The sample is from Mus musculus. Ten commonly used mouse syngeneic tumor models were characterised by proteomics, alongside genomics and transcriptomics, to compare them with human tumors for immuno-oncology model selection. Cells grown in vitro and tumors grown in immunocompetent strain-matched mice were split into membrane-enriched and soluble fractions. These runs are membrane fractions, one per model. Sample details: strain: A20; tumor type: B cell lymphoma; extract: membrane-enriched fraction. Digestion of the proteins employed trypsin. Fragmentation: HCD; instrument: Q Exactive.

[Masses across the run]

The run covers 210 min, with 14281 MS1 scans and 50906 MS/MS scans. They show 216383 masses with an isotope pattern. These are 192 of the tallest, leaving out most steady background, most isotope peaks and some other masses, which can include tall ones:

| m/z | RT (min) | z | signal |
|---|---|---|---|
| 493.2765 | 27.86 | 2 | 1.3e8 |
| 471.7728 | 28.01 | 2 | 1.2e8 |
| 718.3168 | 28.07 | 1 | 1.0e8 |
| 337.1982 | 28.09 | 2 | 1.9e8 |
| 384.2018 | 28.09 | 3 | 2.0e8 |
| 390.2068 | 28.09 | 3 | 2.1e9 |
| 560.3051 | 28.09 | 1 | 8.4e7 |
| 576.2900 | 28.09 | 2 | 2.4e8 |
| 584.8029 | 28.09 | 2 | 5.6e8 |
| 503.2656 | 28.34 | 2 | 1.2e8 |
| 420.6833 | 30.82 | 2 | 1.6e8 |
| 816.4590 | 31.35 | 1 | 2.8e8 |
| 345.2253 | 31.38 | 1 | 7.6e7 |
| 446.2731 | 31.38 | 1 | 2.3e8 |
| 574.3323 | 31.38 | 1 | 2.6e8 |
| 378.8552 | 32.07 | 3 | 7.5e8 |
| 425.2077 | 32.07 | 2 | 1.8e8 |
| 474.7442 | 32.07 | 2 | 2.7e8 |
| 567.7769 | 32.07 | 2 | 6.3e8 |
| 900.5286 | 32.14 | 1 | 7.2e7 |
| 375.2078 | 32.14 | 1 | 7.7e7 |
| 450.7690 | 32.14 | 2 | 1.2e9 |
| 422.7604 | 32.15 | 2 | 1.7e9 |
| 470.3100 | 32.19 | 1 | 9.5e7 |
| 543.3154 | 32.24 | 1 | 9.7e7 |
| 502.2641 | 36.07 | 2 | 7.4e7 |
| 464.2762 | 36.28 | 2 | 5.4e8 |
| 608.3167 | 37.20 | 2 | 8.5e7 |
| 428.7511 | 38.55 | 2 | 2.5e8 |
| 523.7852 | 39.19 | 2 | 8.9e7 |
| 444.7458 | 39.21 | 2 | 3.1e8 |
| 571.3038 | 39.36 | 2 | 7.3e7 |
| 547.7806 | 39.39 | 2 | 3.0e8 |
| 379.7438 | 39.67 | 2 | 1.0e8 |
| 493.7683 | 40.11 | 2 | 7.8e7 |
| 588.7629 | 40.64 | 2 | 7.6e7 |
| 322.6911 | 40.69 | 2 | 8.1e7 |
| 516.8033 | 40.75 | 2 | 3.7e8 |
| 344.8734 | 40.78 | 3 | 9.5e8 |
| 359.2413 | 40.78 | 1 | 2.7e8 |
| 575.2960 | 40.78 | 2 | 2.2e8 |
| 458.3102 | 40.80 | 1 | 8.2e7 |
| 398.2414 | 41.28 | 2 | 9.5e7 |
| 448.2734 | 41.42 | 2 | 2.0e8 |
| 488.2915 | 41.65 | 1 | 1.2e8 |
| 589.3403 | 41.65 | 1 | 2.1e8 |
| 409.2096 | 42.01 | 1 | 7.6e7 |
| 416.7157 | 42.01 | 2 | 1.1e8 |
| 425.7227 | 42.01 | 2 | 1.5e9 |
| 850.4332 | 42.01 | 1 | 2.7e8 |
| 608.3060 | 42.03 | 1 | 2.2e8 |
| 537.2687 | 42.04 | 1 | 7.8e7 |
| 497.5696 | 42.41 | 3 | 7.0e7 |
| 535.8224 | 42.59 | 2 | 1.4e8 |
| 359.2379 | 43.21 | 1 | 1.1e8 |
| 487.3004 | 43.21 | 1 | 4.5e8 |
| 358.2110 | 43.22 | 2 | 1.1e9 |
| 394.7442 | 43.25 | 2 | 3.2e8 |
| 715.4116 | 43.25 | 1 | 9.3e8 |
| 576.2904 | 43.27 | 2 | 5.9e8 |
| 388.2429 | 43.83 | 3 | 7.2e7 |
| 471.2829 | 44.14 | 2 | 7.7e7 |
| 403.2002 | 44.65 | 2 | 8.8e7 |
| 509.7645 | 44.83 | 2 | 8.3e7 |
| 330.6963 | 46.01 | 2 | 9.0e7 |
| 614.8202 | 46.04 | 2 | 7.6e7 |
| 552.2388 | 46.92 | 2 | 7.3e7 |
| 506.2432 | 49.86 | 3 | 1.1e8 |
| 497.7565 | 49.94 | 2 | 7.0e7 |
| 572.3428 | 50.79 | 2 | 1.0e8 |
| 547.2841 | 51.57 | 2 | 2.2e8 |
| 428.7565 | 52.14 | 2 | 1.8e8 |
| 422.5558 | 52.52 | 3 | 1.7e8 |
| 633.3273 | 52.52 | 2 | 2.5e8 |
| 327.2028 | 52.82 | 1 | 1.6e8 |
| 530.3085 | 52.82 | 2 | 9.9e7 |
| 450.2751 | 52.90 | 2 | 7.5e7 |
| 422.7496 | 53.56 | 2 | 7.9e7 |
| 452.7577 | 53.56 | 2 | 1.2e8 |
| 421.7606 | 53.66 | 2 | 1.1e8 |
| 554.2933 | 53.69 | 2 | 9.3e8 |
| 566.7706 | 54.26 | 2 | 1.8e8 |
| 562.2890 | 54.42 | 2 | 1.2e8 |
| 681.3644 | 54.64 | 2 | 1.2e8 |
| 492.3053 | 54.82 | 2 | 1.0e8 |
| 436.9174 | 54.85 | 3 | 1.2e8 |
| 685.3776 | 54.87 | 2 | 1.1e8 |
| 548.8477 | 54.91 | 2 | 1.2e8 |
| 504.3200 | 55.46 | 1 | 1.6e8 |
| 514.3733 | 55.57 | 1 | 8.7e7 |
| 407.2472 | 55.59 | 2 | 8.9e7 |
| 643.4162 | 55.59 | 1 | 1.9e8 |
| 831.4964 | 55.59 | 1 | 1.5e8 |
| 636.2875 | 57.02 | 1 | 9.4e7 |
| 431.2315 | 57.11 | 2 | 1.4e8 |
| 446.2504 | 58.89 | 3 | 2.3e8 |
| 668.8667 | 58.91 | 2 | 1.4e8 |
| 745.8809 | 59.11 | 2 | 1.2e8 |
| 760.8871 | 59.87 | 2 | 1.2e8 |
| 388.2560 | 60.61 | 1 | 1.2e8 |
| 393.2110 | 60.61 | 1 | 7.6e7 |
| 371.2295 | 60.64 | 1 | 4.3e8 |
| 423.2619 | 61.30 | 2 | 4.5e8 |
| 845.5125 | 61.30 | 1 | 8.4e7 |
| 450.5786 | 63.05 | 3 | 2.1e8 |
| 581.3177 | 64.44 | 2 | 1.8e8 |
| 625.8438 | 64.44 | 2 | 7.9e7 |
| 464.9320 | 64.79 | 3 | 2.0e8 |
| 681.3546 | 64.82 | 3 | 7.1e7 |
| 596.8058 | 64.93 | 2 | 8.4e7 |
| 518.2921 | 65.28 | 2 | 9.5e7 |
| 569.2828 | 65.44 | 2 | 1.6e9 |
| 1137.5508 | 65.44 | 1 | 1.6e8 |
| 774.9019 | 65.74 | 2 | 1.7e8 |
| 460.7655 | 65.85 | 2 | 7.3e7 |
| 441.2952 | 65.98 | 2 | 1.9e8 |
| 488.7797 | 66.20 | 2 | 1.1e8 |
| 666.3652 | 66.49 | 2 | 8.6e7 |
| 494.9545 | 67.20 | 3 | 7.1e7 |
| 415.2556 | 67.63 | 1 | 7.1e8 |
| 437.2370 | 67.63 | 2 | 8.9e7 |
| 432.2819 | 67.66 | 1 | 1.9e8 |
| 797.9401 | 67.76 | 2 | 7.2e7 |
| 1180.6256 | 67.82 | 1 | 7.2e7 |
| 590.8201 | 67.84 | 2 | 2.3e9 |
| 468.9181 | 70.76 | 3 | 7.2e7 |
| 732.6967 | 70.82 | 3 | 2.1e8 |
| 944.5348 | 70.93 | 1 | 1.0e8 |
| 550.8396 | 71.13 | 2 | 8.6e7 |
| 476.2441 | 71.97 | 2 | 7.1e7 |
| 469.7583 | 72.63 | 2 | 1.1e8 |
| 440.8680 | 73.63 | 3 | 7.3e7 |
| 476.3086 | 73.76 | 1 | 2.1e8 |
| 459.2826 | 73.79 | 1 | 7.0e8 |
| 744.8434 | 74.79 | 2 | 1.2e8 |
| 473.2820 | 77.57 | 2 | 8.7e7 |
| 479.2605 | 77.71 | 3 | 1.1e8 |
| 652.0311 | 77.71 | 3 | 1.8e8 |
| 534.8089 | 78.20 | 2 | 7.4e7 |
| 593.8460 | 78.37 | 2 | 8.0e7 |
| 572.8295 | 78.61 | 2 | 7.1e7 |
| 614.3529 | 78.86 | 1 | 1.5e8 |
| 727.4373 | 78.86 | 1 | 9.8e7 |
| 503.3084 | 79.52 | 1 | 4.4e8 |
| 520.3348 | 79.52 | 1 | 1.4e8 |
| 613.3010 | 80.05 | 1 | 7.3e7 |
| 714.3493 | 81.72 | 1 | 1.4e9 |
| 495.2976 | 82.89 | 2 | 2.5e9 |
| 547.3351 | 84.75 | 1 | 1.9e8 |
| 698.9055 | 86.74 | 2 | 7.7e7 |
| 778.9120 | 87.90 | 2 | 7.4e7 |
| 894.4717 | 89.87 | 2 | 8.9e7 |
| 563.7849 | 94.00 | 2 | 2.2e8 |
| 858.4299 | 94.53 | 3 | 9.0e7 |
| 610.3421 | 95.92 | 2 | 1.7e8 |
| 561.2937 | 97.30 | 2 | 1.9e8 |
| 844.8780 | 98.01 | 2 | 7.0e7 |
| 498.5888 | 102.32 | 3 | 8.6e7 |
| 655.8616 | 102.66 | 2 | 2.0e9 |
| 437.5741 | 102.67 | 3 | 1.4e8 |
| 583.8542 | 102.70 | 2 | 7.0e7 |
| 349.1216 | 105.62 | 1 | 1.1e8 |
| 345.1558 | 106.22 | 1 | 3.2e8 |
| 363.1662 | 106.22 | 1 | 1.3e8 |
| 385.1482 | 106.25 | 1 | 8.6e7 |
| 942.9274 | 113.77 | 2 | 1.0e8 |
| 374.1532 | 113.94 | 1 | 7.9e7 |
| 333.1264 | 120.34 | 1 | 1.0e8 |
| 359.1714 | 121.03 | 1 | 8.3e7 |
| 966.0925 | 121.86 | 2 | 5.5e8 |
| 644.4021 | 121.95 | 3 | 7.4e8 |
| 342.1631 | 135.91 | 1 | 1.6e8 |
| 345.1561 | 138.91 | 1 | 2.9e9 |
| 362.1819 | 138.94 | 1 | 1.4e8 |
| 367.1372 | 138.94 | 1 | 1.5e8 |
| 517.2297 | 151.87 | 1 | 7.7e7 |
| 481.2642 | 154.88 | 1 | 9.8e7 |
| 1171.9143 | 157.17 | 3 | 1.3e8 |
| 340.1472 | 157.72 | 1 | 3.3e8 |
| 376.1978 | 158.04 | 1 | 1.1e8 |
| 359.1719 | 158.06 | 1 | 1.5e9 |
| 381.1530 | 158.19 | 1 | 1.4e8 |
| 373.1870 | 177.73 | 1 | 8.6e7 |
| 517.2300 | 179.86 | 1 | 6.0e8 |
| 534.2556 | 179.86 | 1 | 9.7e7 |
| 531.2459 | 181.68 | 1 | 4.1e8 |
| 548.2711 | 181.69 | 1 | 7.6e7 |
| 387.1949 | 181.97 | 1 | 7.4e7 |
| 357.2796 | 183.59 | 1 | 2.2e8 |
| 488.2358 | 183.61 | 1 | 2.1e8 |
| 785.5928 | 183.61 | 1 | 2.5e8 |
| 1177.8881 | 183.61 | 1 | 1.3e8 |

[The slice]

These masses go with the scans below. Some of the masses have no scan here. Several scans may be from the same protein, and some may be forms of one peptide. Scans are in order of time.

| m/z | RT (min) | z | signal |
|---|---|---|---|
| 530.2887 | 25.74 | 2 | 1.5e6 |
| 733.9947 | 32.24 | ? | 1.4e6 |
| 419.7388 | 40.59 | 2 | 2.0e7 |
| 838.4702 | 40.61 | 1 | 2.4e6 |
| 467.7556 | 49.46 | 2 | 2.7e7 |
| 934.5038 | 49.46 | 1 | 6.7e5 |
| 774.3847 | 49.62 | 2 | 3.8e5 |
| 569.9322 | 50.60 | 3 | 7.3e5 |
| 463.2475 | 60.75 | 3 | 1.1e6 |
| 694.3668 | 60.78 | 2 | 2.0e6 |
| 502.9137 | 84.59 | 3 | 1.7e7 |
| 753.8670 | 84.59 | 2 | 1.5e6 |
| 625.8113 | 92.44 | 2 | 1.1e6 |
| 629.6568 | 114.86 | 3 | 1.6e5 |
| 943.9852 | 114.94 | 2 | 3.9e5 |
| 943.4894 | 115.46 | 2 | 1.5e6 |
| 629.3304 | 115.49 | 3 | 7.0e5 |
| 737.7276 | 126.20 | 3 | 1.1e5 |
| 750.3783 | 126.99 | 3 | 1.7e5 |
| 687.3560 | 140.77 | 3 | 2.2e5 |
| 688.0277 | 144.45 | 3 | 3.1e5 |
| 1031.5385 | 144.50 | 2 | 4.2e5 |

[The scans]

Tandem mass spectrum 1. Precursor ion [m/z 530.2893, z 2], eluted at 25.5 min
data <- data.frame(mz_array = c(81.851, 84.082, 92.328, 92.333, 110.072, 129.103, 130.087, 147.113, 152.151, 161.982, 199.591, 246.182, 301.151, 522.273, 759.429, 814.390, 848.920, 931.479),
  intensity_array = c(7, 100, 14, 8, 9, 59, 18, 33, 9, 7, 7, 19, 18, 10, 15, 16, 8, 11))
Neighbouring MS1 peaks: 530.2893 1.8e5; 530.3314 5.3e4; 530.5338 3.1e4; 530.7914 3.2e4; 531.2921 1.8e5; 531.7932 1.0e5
Identified fragments: 147.113 (y1), 246.182 (y2), 759.429 (y7), 931.479 (y9), 301.151 (b3), 814.390 (b8), 129.103 (y1-H2O), 130.087 (y1-NH3), 84.082 (immonium K-NH3)
Best match: KGDPDTTVVK (0.90)

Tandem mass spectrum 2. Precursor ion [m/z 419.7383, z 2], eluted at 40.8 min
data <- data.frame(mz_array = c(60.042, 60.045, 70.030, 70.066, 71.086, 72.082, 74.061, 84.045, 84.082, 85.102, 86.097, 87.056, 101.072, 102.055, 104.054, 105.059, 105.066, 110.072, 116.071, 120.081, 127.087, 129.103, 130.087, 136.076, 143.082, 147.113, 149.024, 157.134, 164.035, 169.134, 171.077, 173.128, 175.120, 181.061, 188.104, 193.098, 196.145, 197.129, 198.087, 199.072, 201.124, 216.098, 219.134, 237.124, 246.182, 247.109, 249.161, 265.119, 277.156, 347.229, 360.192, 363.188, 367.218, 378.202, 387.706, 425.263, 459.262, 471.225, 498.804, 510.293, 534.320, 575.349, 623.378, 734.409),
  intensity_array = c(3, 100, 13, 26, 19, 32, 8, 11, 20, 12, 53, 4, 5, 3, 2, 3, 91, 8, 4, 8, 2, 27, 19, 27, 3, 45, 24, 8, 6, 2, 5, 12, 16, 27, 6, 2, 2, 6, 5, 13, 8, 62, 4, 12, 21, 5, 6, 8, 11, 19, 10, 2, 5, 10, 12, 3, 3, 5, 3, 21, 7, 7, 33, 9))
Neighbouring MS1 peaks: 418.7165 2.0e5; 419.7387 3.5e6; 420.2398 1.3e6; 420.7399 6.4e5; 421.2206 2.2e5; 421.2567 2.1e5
Identified fragments: 147.113 (y1), 246.182 (y2), 347.229 (y3), 510.293 (y4), 623.378 (y5), 216.098 (b2), 129.103 (y1-H2O), 130.087 (y1-NH3), 734.409 (y6-NH3), 367.218 (y6-H2O²⁺), 198.087 (b2-H2O), 199.072 (b2-NH3), 60.045 (a1), 188.104 (a2), 173.128 (int(TV-CO)), 201.124 (int(TV)), 237.124 (int(YT-CO)), 247.109 (int(YT-H2O)), 249.161 (int(LY-CO)), 265.119 (int(YT)), 277.156 (int(LY)), 360.192 (int(LYT-H2O)), 378.202 (int(LYT)), 72.082 (immonium V), 74.061 (immonium T), 84.045 (immonium Q-NH3), 84.082 (immonium K-NH3), 86.097 (immonium L/I), 101.072 (immonium Q), 136.076 (immonium Y)
Best match: SQLYTVK (0.99)

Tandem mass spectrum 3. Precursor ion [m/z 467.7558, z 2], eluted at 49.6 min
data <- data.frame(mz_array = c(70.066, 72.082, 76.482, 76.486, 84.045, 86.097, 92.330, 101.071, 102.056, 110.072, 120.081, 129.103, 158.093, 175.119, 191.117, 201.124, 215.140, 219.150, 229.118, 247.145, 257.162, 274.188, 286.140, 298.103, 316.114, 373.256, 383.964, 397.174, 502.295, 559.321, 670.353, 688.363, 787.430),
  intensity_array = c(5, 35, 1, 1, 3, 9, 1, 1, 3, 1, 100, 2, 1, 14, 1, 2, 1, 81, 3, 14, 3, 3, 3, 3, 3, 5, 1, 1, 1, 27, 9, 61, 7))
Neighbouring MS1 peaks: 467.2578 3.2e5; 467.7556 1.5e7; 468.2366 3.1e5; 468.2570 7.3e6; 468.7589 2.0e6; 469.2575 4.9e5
Identified fragments: 175.119 (y1), 274.188 (y2), 373.256 (y3), 502.295 (y4), 559.321 (y5), 688.363 (y6), 787.430 (y7), 247.145 (b2), 158.093 (y1-NH3), 257.162 (y2-NH3), 670.353 (y6-H2O), 219.150 (a2), 201.124 (int(VE-CO)), 229.118 (int(VE)), 286.140 (int(VEG)), 298.103 (int(EGE-H2O)), 316.114 (int(EGE)), 72.082 (immonium V), 84.045 (immonium E-H2O), 102.056 (immonium E), 120.081 (immonium F)
Best match: FVEGEVVR (0.99)

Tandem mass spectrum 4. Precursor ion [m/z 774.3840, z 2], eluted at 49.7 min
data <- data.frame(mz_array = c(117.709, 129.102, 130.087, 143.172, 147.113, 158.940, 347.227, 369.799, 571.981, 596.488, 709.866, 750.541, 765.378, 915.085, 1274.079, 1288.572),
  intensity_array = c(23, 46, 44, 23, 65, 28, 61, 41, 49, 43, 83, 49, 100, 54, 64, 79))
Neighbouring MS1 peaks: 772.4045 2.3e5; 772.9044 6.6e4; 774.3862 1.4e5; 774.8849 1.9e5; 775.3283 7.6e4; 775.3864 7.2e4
Identified fragments: no assignments
Best match: unknown

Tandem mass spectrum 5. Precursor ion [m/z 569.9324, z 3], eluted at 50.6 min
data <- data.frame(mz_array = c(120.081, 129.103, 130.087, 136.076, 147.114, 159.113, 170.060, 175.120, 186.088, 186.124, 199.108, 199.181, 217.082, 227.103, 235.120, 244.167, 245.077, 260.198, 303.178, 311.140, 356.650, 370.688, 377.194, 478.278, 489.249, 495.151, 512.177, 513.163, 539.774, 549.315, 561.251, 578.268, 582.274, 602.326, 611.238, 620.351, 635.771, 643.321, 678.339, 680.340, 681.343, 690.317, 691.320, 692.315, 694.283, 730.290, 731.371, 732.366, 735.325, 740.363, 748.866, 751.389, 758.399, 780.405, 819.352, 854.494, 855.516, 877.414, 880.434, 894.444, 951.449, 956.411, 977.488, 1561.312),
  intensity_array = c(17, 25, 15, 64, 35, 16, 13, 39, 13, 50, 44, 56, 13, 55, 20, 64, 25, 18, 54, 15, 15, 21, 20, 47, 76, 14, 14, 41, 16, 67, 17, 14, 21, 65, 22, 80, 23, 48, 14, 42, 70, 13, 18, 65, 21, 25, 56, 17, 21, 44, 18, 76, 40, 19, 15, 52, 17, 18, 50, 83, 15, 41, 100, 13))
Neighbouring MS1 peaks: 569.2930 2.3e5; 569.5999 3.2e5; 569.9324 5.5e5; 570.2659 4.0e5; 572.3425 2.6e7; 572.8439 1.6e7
Identified fragments: 147.114 (y1), 244.167 (y2), 478.278 (y4), 549.315 (y5), 620.351 (y6), 751.389 (y7), 880.434 (y8), 977.488 (y9), 489.249 (y9²⁺), 539.774 (y10²⁺), 186.088 (b2), 730.290 (b8), 956.411 (b10), 129.103 (y1-H2O), 130.087 (y1-NH3), 512.177 (b6-H2O), 513.163 (b6-NH3), 611.238 (b7-H2O), 377.194 (int(AAPH))
Best match: QGDDGGVTPEMAAPHPK selected as M+1 (0.99)

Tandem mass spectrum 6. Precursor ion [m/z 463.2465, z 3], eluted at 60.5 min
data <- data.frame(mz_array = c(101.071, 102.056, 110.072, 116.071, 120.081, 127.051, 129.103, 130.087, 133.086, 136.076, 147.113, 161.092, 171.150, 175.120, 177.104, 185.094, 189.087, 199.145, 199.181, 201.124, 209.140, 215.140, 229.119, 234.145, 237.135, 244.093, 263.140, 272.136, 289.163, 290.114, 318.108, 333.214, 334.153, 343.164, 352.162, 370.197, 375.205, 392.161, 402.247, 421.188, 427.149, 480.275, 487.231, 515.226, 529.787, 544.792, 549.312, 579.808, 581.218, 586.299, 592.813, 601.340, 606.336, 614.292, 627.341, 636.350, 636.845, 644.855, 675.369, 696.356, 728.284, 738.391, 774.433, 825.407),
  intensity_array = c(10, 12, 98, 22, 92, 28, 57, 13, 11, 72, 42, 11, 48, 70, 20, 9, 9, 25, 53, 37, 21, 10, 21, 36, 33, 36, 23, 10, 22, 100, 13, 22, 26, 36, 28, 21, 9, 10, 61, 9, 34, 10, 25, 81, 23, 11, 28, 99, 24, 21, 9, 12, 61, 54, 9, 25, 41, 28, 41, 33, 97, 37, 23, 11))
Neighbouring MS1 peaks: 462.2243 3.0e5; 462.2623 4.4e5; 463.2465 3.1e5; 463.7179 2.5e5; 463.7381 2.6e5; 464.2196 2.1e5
Identified fragments: 147.113 (y1), 234.145 (y2), 333.214 (y3), 675.369 (y6), 774.433 (y7), 237.135 (b2), 352.162 (b3), 515.226 (b4), 614.292 (b5), 129.103 (y1-H2O), 130.087 (y1-NH3), 334.153 (b3-H2O), 209.140 (a2), 487.231 (a4), 586.299 (a5), 343.164 (int(VDQ)), 101.071 (immonium Q), 110.072 (immonium H), 136.076 (immonium Y)
Best match: HVDYVVDQVVSK (0.99)

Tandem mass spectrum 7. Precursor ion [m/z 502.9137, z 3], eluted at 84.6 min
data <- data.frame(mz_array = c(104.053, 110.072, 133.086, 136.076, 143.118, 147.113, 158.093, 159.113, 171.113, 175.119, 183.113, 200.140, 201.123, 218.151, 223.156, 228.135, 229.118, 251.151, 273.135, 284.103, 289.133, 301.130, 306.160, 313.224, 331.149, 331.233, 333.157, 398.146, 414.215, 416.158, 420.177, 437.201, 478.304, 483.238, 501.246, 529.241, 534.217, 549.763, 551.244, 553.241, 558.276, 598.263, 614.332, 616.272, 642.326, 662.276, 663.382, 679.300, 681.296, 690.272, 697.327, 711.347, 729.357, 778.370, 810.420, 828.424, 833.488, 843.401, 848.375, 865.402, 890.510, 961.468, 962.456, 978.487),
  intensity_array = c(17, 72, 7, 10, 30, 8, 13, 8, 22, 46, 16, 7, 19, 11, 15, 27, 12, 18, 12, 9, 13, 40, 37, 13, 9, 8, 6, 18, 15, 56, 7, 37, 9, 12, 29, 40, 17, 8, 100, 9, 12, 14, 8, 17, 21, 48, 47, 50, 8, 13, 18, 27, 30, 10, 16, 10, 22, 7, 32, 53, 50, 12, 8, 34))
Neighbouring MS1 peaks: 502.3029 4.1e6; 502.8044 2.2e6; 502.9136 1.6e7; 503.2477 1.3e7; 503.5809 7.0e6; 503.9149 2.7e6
Identified fragments: 175.119 (y1), 306.160 (y2), 437.201 (y3), 551.244 (y4), 679.300 (y5), 778.370 (y6), 865.402 (y7), 978.487 (y8), 558.276 (y9²⁺), 697.327 (y11²⁺), 229.118 (b2), 529.241 (b4), 642.326 (b5), 729.357 (b6), 828.424 (b7), 158.093 (y1-NH3), 289.133 (y2-NH3), 420.177 (y3-NH3), 534.217 (y4-NH3), 662.276 (y5-NH3), 848.375 (y7-NH3), 961.468 (y8-NH3), 549.763 (y9-NH3²⁺), 711.347 (b6-H2O), 810.420 (b7-H2O), 201.123 (a2), 501.246 (a4), 614.332 (a5), 200.140 (int(VQ-CO)), 223.156 (int(HI-CO)), 228.135 (int(VQ)), 251.151 (int(HI)), 273.135 (int(YH-CO)), 301.130 (int(YH)), 414.215 (int(YHI)), 416.158 (int(DYH)), 104.053 (immonium M), 110.072 (immonium H), 136.076 (immonium Y)
Best match: LDYHISVQNMMR (0.99)

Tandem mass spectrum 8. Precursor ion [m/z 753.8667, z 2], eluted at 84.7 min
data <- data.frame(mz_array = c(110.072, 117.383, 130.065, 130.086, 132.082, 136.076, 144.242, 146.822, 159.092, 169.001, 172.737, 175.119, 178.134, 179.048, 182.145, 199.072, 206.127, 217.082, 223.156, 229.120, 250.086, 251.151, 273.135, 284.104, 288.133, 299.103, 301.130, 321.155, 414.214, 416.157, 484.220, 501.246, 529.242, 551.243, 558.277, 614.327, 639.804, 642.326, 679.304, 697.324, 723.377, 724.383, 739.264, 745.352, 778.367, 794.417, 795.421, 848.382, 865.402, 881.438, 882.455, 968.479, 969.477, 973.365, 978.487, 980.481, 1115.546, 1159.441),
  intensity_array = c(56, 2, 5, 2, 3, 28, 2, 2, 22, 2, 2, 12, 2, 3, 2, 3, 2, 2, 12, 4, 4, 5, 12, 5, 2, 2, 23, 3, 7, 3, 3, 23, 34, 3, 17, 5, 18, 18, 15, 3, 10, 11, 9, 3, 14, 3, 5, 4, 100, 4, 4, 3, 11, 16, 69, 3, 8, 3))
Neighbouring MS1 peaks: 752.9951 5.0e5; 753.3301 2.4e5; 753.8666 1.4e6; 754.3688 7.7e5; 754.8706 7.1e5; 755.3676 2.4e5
The same neutral mass as scan 7, at another charge and at about the same time. The peaks in common include scan 7's y1, y4, y5, y6, y7, y8, y9²⁺ and y11²⁺.
Identified fragments: 175.119 (y1), 551.243 (y4), 679.304 (y5), 778.367 (y6), 865.402 (y7), 978.487 (y8), 1115.546 (y9), 558.277 (y9²⁺), 639.804 (y10²⁺), 697.324 (y11²⁺), 229.120 (b2), 529.242 (b4), 642.326 (b5), 848.382 (y7-NH3), 501.246 (a4), 614.327 (a5), 745.352 (p-NH3²⁺), 223.156 (int(HI-CO)), 251.151 (int(HI)), 273.135 (int(YH-CO)), 301.130 (int(YH)), 414.214 (int(YHI)), 416.157 (int(DYH)), 110.072 (immonium H), 136.076 (immonium Y)
Best match: LDYHISVQNMMR (0.99)

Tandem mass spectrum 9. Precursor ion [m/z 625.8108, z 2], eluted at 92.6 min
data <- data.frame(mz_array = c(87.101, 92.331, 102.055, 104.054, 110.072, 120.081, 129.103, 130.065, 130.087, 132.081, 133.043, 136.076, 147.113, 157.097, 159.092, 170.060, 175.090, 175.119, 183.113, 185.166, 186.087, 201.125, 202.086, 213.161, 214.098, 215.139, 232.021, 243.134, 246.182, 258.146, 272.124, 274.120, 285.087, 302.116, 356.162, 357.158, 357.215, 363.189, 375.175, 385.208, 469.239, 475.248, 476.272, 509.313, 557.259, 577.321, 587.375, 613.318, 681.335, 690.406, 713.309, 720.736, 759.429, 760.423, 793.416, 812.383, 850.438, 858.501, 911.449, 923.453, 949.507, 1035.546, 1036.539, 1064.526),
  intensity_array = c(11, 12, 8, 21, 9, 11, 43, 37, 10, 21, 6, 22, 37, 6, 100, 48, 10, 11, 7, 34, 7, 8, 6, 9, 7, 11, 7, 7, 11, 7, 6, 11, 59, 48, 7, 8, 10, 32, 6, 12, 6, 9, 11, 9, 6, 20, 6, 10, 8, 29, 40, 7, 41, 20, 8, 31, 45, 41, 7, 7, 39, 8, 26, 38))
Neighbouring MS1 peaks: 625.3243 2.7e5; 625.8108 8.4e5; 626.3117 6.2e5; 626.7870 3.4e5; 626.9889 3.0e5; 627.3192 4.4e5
Identified fragments: 147.113 (y1), 363.189 (y3), 476.272 (y4), 577.321 (y5), 690.406 (y6), 850.438 (y7), 949.507 (y8), 1064.526 (y9), 302.116 (b2), 129.103 (y1-H2O), 130.087 (y1-NH3), 258.146 (y2-H2O), 274.120 (a2), 102.055 (immonium E), 133.043 (immonium C(cam)), 159.092 (immonium W)
Best match: WDVC[Carbamidomethyl]LTLSEK (0.99)

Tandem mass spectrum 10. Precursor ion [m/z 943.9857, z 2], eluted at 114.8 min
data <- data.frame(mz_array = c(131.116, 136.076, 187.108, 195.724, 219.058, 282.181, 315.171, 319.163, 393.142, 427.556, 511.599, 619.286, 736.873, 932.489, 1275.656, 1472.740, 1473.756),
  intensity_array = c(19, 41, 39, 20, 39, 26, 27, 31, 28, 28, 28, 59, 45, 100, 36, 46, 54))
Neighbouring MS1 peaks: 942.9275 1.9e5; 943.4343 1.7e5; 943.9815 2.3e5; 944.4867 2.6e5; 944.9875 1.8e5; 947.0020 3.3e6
Identified fragments: 319.163 (y3), 619.286 (y5), 932.489 (y8), 1472.740 (y13), 736.873 (y13²⁺), 187.108 (b2), 282.181 (b3-H2O), 1473.756 (y13 iso1)
Best match: VSIDPESNIISIWNN[Deamidated]GK (0.85); else another sequence or form (0.15)

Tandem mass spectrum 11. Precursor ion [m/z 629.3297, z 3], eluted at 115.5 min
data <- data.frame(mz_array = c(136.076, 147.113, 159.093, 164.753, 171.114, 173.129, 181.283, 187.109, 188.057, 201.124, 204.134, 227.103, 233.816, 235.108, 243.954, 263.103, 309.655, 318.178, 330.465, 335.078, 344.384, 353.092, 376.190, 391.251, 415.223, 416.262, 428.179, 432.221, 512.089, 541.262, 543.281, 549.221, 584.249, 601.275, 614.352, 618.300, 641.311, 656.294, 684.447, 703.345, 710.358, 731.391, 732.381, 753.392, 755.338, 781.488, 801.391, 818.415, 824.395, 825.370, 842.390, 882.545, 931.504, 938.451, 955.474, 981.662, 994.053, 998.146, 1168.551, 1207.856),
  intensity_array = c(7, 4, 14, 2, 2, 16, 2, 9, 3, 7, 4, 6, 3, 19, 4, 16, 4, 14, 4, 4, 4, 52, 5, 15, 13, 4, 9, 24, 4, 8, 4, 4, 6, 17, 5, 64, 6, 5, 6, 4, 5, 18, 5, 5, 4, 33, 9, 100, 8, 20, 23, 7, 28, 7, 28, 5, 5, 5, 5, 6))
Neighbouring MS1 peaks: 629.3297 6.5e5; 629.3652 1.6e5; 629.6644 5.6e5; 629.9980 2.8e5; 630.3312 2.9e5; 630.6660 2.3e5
Against scan 10, the neutral mass is about 0.99 Da lighter. Shared peaks include scan 10's b2. Moved by the same mass: that scan's y3 to 318.178, y5 to 618.300, y8 to 931.504.
Identified fragments: 147.113 (y1), 204.134 (y2), 318.178 (y3), 432.221 (y4), 618.300 (y5), 309.655 (y5²⁺), 731.391 (y6), 818.415 (y7), 931.504 (y8), 187.109 (b2), 415.223 (b4), 641.311 (b6), 842.390 (b8), 955.474 (b9), 601.275 (y5-NH3), 801.391 (y7-NH3), 825.370 (b8-NH3), 938.451 (b9-NH3), 173.129 (int(SI-CO)), 201.124 (int(SI)), 227.103 (int(PE)), 428.179 (int(PESN)), 541.262 (int(PESNI)), 159.093 (immonium W)
Best match: VSIDPESNIISIWNNGK (0.99)

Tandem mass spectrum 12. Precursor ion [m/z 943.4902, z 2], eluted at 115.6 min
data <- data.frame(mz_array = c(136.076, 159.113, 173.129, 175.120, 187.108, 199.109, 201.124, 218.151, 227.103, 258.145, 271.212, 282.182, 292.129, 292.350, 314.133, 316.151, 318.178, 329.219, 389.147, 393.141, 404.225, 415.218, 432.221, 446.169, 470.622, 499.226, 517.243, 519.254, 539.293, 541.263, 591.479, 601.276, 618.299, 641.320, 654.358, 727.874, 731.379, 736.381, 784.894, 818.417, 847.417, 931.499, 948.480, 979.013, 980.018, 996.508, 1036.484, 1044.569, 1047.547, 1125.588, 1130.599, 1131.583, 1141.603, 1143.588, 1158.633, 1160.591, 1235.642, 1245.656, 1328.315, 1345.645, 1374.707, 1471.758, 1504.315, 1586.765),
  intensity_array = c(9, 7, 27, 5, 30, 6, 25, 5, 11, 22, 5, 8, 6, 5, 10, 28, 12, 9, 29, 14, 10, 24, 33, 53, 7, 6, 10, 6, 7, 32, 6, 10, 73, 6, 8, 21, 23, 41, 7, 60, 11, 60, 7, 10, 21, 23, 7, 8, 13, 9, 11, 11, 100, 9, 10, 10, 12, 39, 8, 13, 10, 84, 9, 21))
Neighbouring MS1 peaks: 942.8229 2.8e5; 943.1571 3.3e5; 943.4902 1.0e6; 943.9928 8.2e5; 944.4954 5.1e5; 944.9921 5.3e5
The same neutral mass as scan 11, at another charge and at about the same time. The peaks in common include that scan's b4, b6, y3, y4, y5, y6, y7 and y8.
Identified fragments: 318.178 (y3), 432.221 (y4), 618.299 (y5), 731.379 (y6), 818.417 (y7), 931.499 (y8), 1158.633 (y10), 1245.656 (y11), 1374.707 (y12), 1471.758 (y13), 736.381 (y13²⁺), 1586.765 (y14), 187.108 (b2), 415.218 (b4), 641.320 (b6), 601.276 (y5-NH3), 1141.603 (y10-NH3), 727.874 (y13-NH3²⁺), 784.894 (y14-H2O²⁺), 282.182 (b3-H2O), 159.113 (a2), 173.129 (int(SI-CO)), 199.109 (int(PE-CO)), 201.124 (int(SI)), 227.103 (int(PE)), 314.133 (int(PES)), 316.151 (int(SID)), 541.263 (int(PESNI))
Best match: VSIDPESNIISIWNNGK (0.99)

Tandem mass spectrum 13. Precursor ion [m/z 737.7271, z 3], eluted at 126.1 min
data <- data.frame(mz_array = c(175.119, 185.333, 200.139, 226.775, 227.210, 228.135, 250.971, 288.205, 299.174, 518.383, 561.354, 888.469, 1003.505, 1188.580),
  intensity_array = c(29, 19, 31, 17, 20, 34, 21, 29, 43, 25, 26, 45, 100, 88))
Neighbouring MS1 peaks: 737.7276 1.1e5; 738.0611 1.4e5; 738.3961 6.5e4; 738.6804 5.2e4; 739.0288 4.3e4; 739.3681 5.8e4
Identified fragments: 175.119 (y1), 288.205 (y2), 888.469 (y7), 1003.505 (y8), 1188.580 (y10), 228.135 (b2), 299.174 (b3), 200.139 (a2)
Best match: NLALAGDILAAGQDAQC[Carbamidomethyl]QLLR (0.90)

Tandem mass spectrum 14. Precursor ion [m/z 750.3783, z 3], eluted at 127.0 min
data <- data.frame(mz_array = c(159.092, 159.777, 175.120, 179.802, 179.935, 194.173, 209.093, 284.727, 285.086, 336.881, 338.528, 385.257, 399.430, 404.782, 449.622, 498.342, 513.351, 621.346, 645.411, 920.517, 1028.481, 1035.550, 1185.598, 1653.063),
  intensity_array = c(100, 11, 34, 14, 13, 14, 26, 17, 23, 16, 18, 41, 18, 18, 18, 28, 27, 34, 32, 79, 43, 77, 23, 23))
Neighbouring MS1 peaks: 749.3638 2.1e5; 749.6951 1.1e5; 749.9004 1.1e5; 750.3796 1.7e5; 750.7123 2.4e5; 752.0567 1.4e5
Identified fragments: 175.120 (y1), 385.257 (y3), 498.342 (y4), 645.411 (y5), 920.517 (y8), 1035.550 (y9), 209.093 (b2-NH3), 159.092 (immonium W)
Best match: QPPPC[Carbamidomethyl]YLTAWDSSTFLPLR (0.90)

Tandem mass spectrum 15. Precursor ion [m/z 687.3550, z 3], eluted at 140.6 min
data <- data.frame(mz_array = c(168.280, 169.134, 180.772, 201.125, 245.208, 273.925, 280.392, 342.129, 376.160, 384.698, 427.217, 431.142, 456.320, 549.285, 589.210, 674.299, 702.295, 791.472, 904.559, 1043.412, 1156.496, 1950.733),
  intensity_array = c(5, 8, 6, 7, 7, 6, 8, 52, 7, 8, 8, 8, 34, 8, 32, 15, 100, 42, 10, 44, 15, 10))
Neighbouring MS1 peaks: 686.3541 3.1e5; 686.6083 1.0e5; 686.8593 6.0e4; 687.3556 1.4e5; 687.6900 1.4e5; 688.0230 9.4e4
Identified fragments: 456.320 (y4), 791.472 (y7), 904.559 (y8), 589.210 (b5), 702.295 (b6), 1043.412 (b9), 1156.496 (b10), 674.299 (a6), 342.129 (int(PED))
Best match: M[Oxidation]GE[Dehydrated]SWIPEDLLTFSPVLK (0.20); else M[Oxidation]GES[Dehydrated]WIPEDLLTFSPVLK (0.15); else another sequence or form (0.65)
Same sequence; the site is what is uncertain.

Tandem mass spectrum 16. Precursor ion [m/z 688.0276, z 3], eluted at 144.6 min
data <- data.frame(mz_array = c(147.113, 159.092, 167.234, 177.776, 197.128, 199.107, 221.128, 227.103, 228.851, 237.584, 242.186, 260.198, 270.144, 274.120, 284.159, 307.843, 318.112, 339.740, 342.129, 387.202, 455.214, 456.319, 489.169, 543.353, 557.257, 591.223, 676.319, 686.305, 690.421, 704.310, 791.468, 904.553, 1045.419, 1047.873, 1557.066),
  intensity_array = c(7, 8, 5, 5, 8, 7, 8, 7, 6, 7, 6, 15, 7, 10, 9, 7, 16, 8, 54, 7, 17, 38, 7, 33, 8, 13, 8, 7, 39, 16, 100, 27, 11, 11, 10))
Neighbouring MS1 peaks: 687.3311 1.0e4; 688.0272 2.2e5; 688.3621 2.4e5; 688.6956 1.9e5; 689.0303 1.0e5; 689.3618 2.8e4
Identified fragments: 147.113 (y1), 260.198 (y2), 456.319 (y4), 543.353 (y5), 690.421 (y6), 791.468 (y7), 904.553 (y8), 318.112 (b3), 591.223 (b5), 704.310 (b6), 242.186 (y2-H2O), 686.305 (b6-H2O), 676.319 (a6), 197.128 (int(PV)), 199.107 (int(PE-CO)), 227.103 (int(PE)), 274.120 (int(SW)), 284.159 (int(SPV)), 342.129 (int(PED)), 387.202 (int(SWI)), 455.214 (int(IPED)), 159.092 (immonium W)
Best match: MGESWIPEDLLTFSPVLK (0.99)

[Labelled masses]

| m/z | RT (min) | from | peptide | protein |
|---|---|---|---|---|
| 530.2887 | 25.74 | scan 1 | KGDPDTTVVK | Top2b |
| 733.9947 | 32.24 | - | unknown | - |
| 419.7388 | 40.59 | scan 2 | SQLYTVK | Lbr |
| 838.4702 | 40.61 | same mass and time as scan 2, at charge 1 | SQLYTVK | Lbr |
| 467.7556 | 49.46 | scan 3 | FVEGEVVR | Lbr |
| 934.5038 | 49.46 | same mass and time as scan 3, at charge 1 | FVEGEVVR | Lbr |
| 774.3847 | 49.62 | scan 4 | unknown | - |
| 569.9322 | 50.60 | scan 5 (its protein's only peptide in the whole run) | QGDDGGVTPEMAAPHPK selected as M+1 | Senp7 (rests on one peptide) |
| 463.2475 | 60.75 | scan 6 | HVDYVVDQVVSK | Top2b |
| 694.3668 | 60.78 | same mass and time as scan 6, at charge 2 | HVDYVVDQVVSK | Top2b |
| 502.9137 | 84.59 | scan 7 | LDYHISVQNMMR | Atp5pb |
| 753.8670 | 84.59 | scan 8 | LDYHISVQNMMR | Atp5pb |
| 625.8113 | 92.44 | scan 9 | WDVC[Carbamidomethyl]LTLSEK | Top2b |
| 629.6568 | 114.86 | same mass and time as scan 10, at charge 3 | VSIDPESNIISIWNN[Deamidated]GK | Top2b |
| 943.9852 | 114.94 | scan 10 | VSIDPESNIISIWNN[Deamidated]GK | Top2b |
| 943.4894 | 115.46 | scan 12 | VSIDPESNIISIWNNGK | Top2b |
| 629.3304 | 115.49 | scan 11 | VSIDPESNIISIWNNGK | Top2b |
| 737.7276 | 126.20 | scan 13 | NLALAGDILAAGQDAQC[Carbamidomethyl]QLLR | Preb |
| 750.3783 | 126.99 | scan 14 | QPPPC[Carbamidomethyl]YLTAWDSSTFLPLR | Preb |
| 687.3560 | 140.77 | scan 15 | M[Oxidation]GE[Dehydrated]SWIPEDLLTFSPVLK (only a guess) | Cox15, if the peptide is right |
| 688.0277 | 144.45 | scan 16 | MGESWIPEDLLTFSPVLK | Cox15 |
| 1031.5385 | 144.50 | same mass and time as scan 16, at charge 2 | MGESWIPEDLLTFSPVLK | Cox15 |

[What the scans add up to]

- Scans 1, 6, 9, 10, 11 and 12: 4 peptides of DNA topoisomerase 2-beta (Top2b, Q64511). These scans cover residues 116-132, 306-315, 334-345 and 1250-1259 of its 1612 residues.
- Scans 2 and 3: 2 peptides of Delta(14)-sterol reductase LBR (Lbr, Q3U9G9). These scans cover residues 6-13 and 34-40 of its 626 residues.
- Scans 13 and 14: 2 peptides of Guanine nucleotide-exchange factor SEC12 (Preb, Q9WUQ2). These scans cover residues 74-94 and 276-294 of its 417 residues.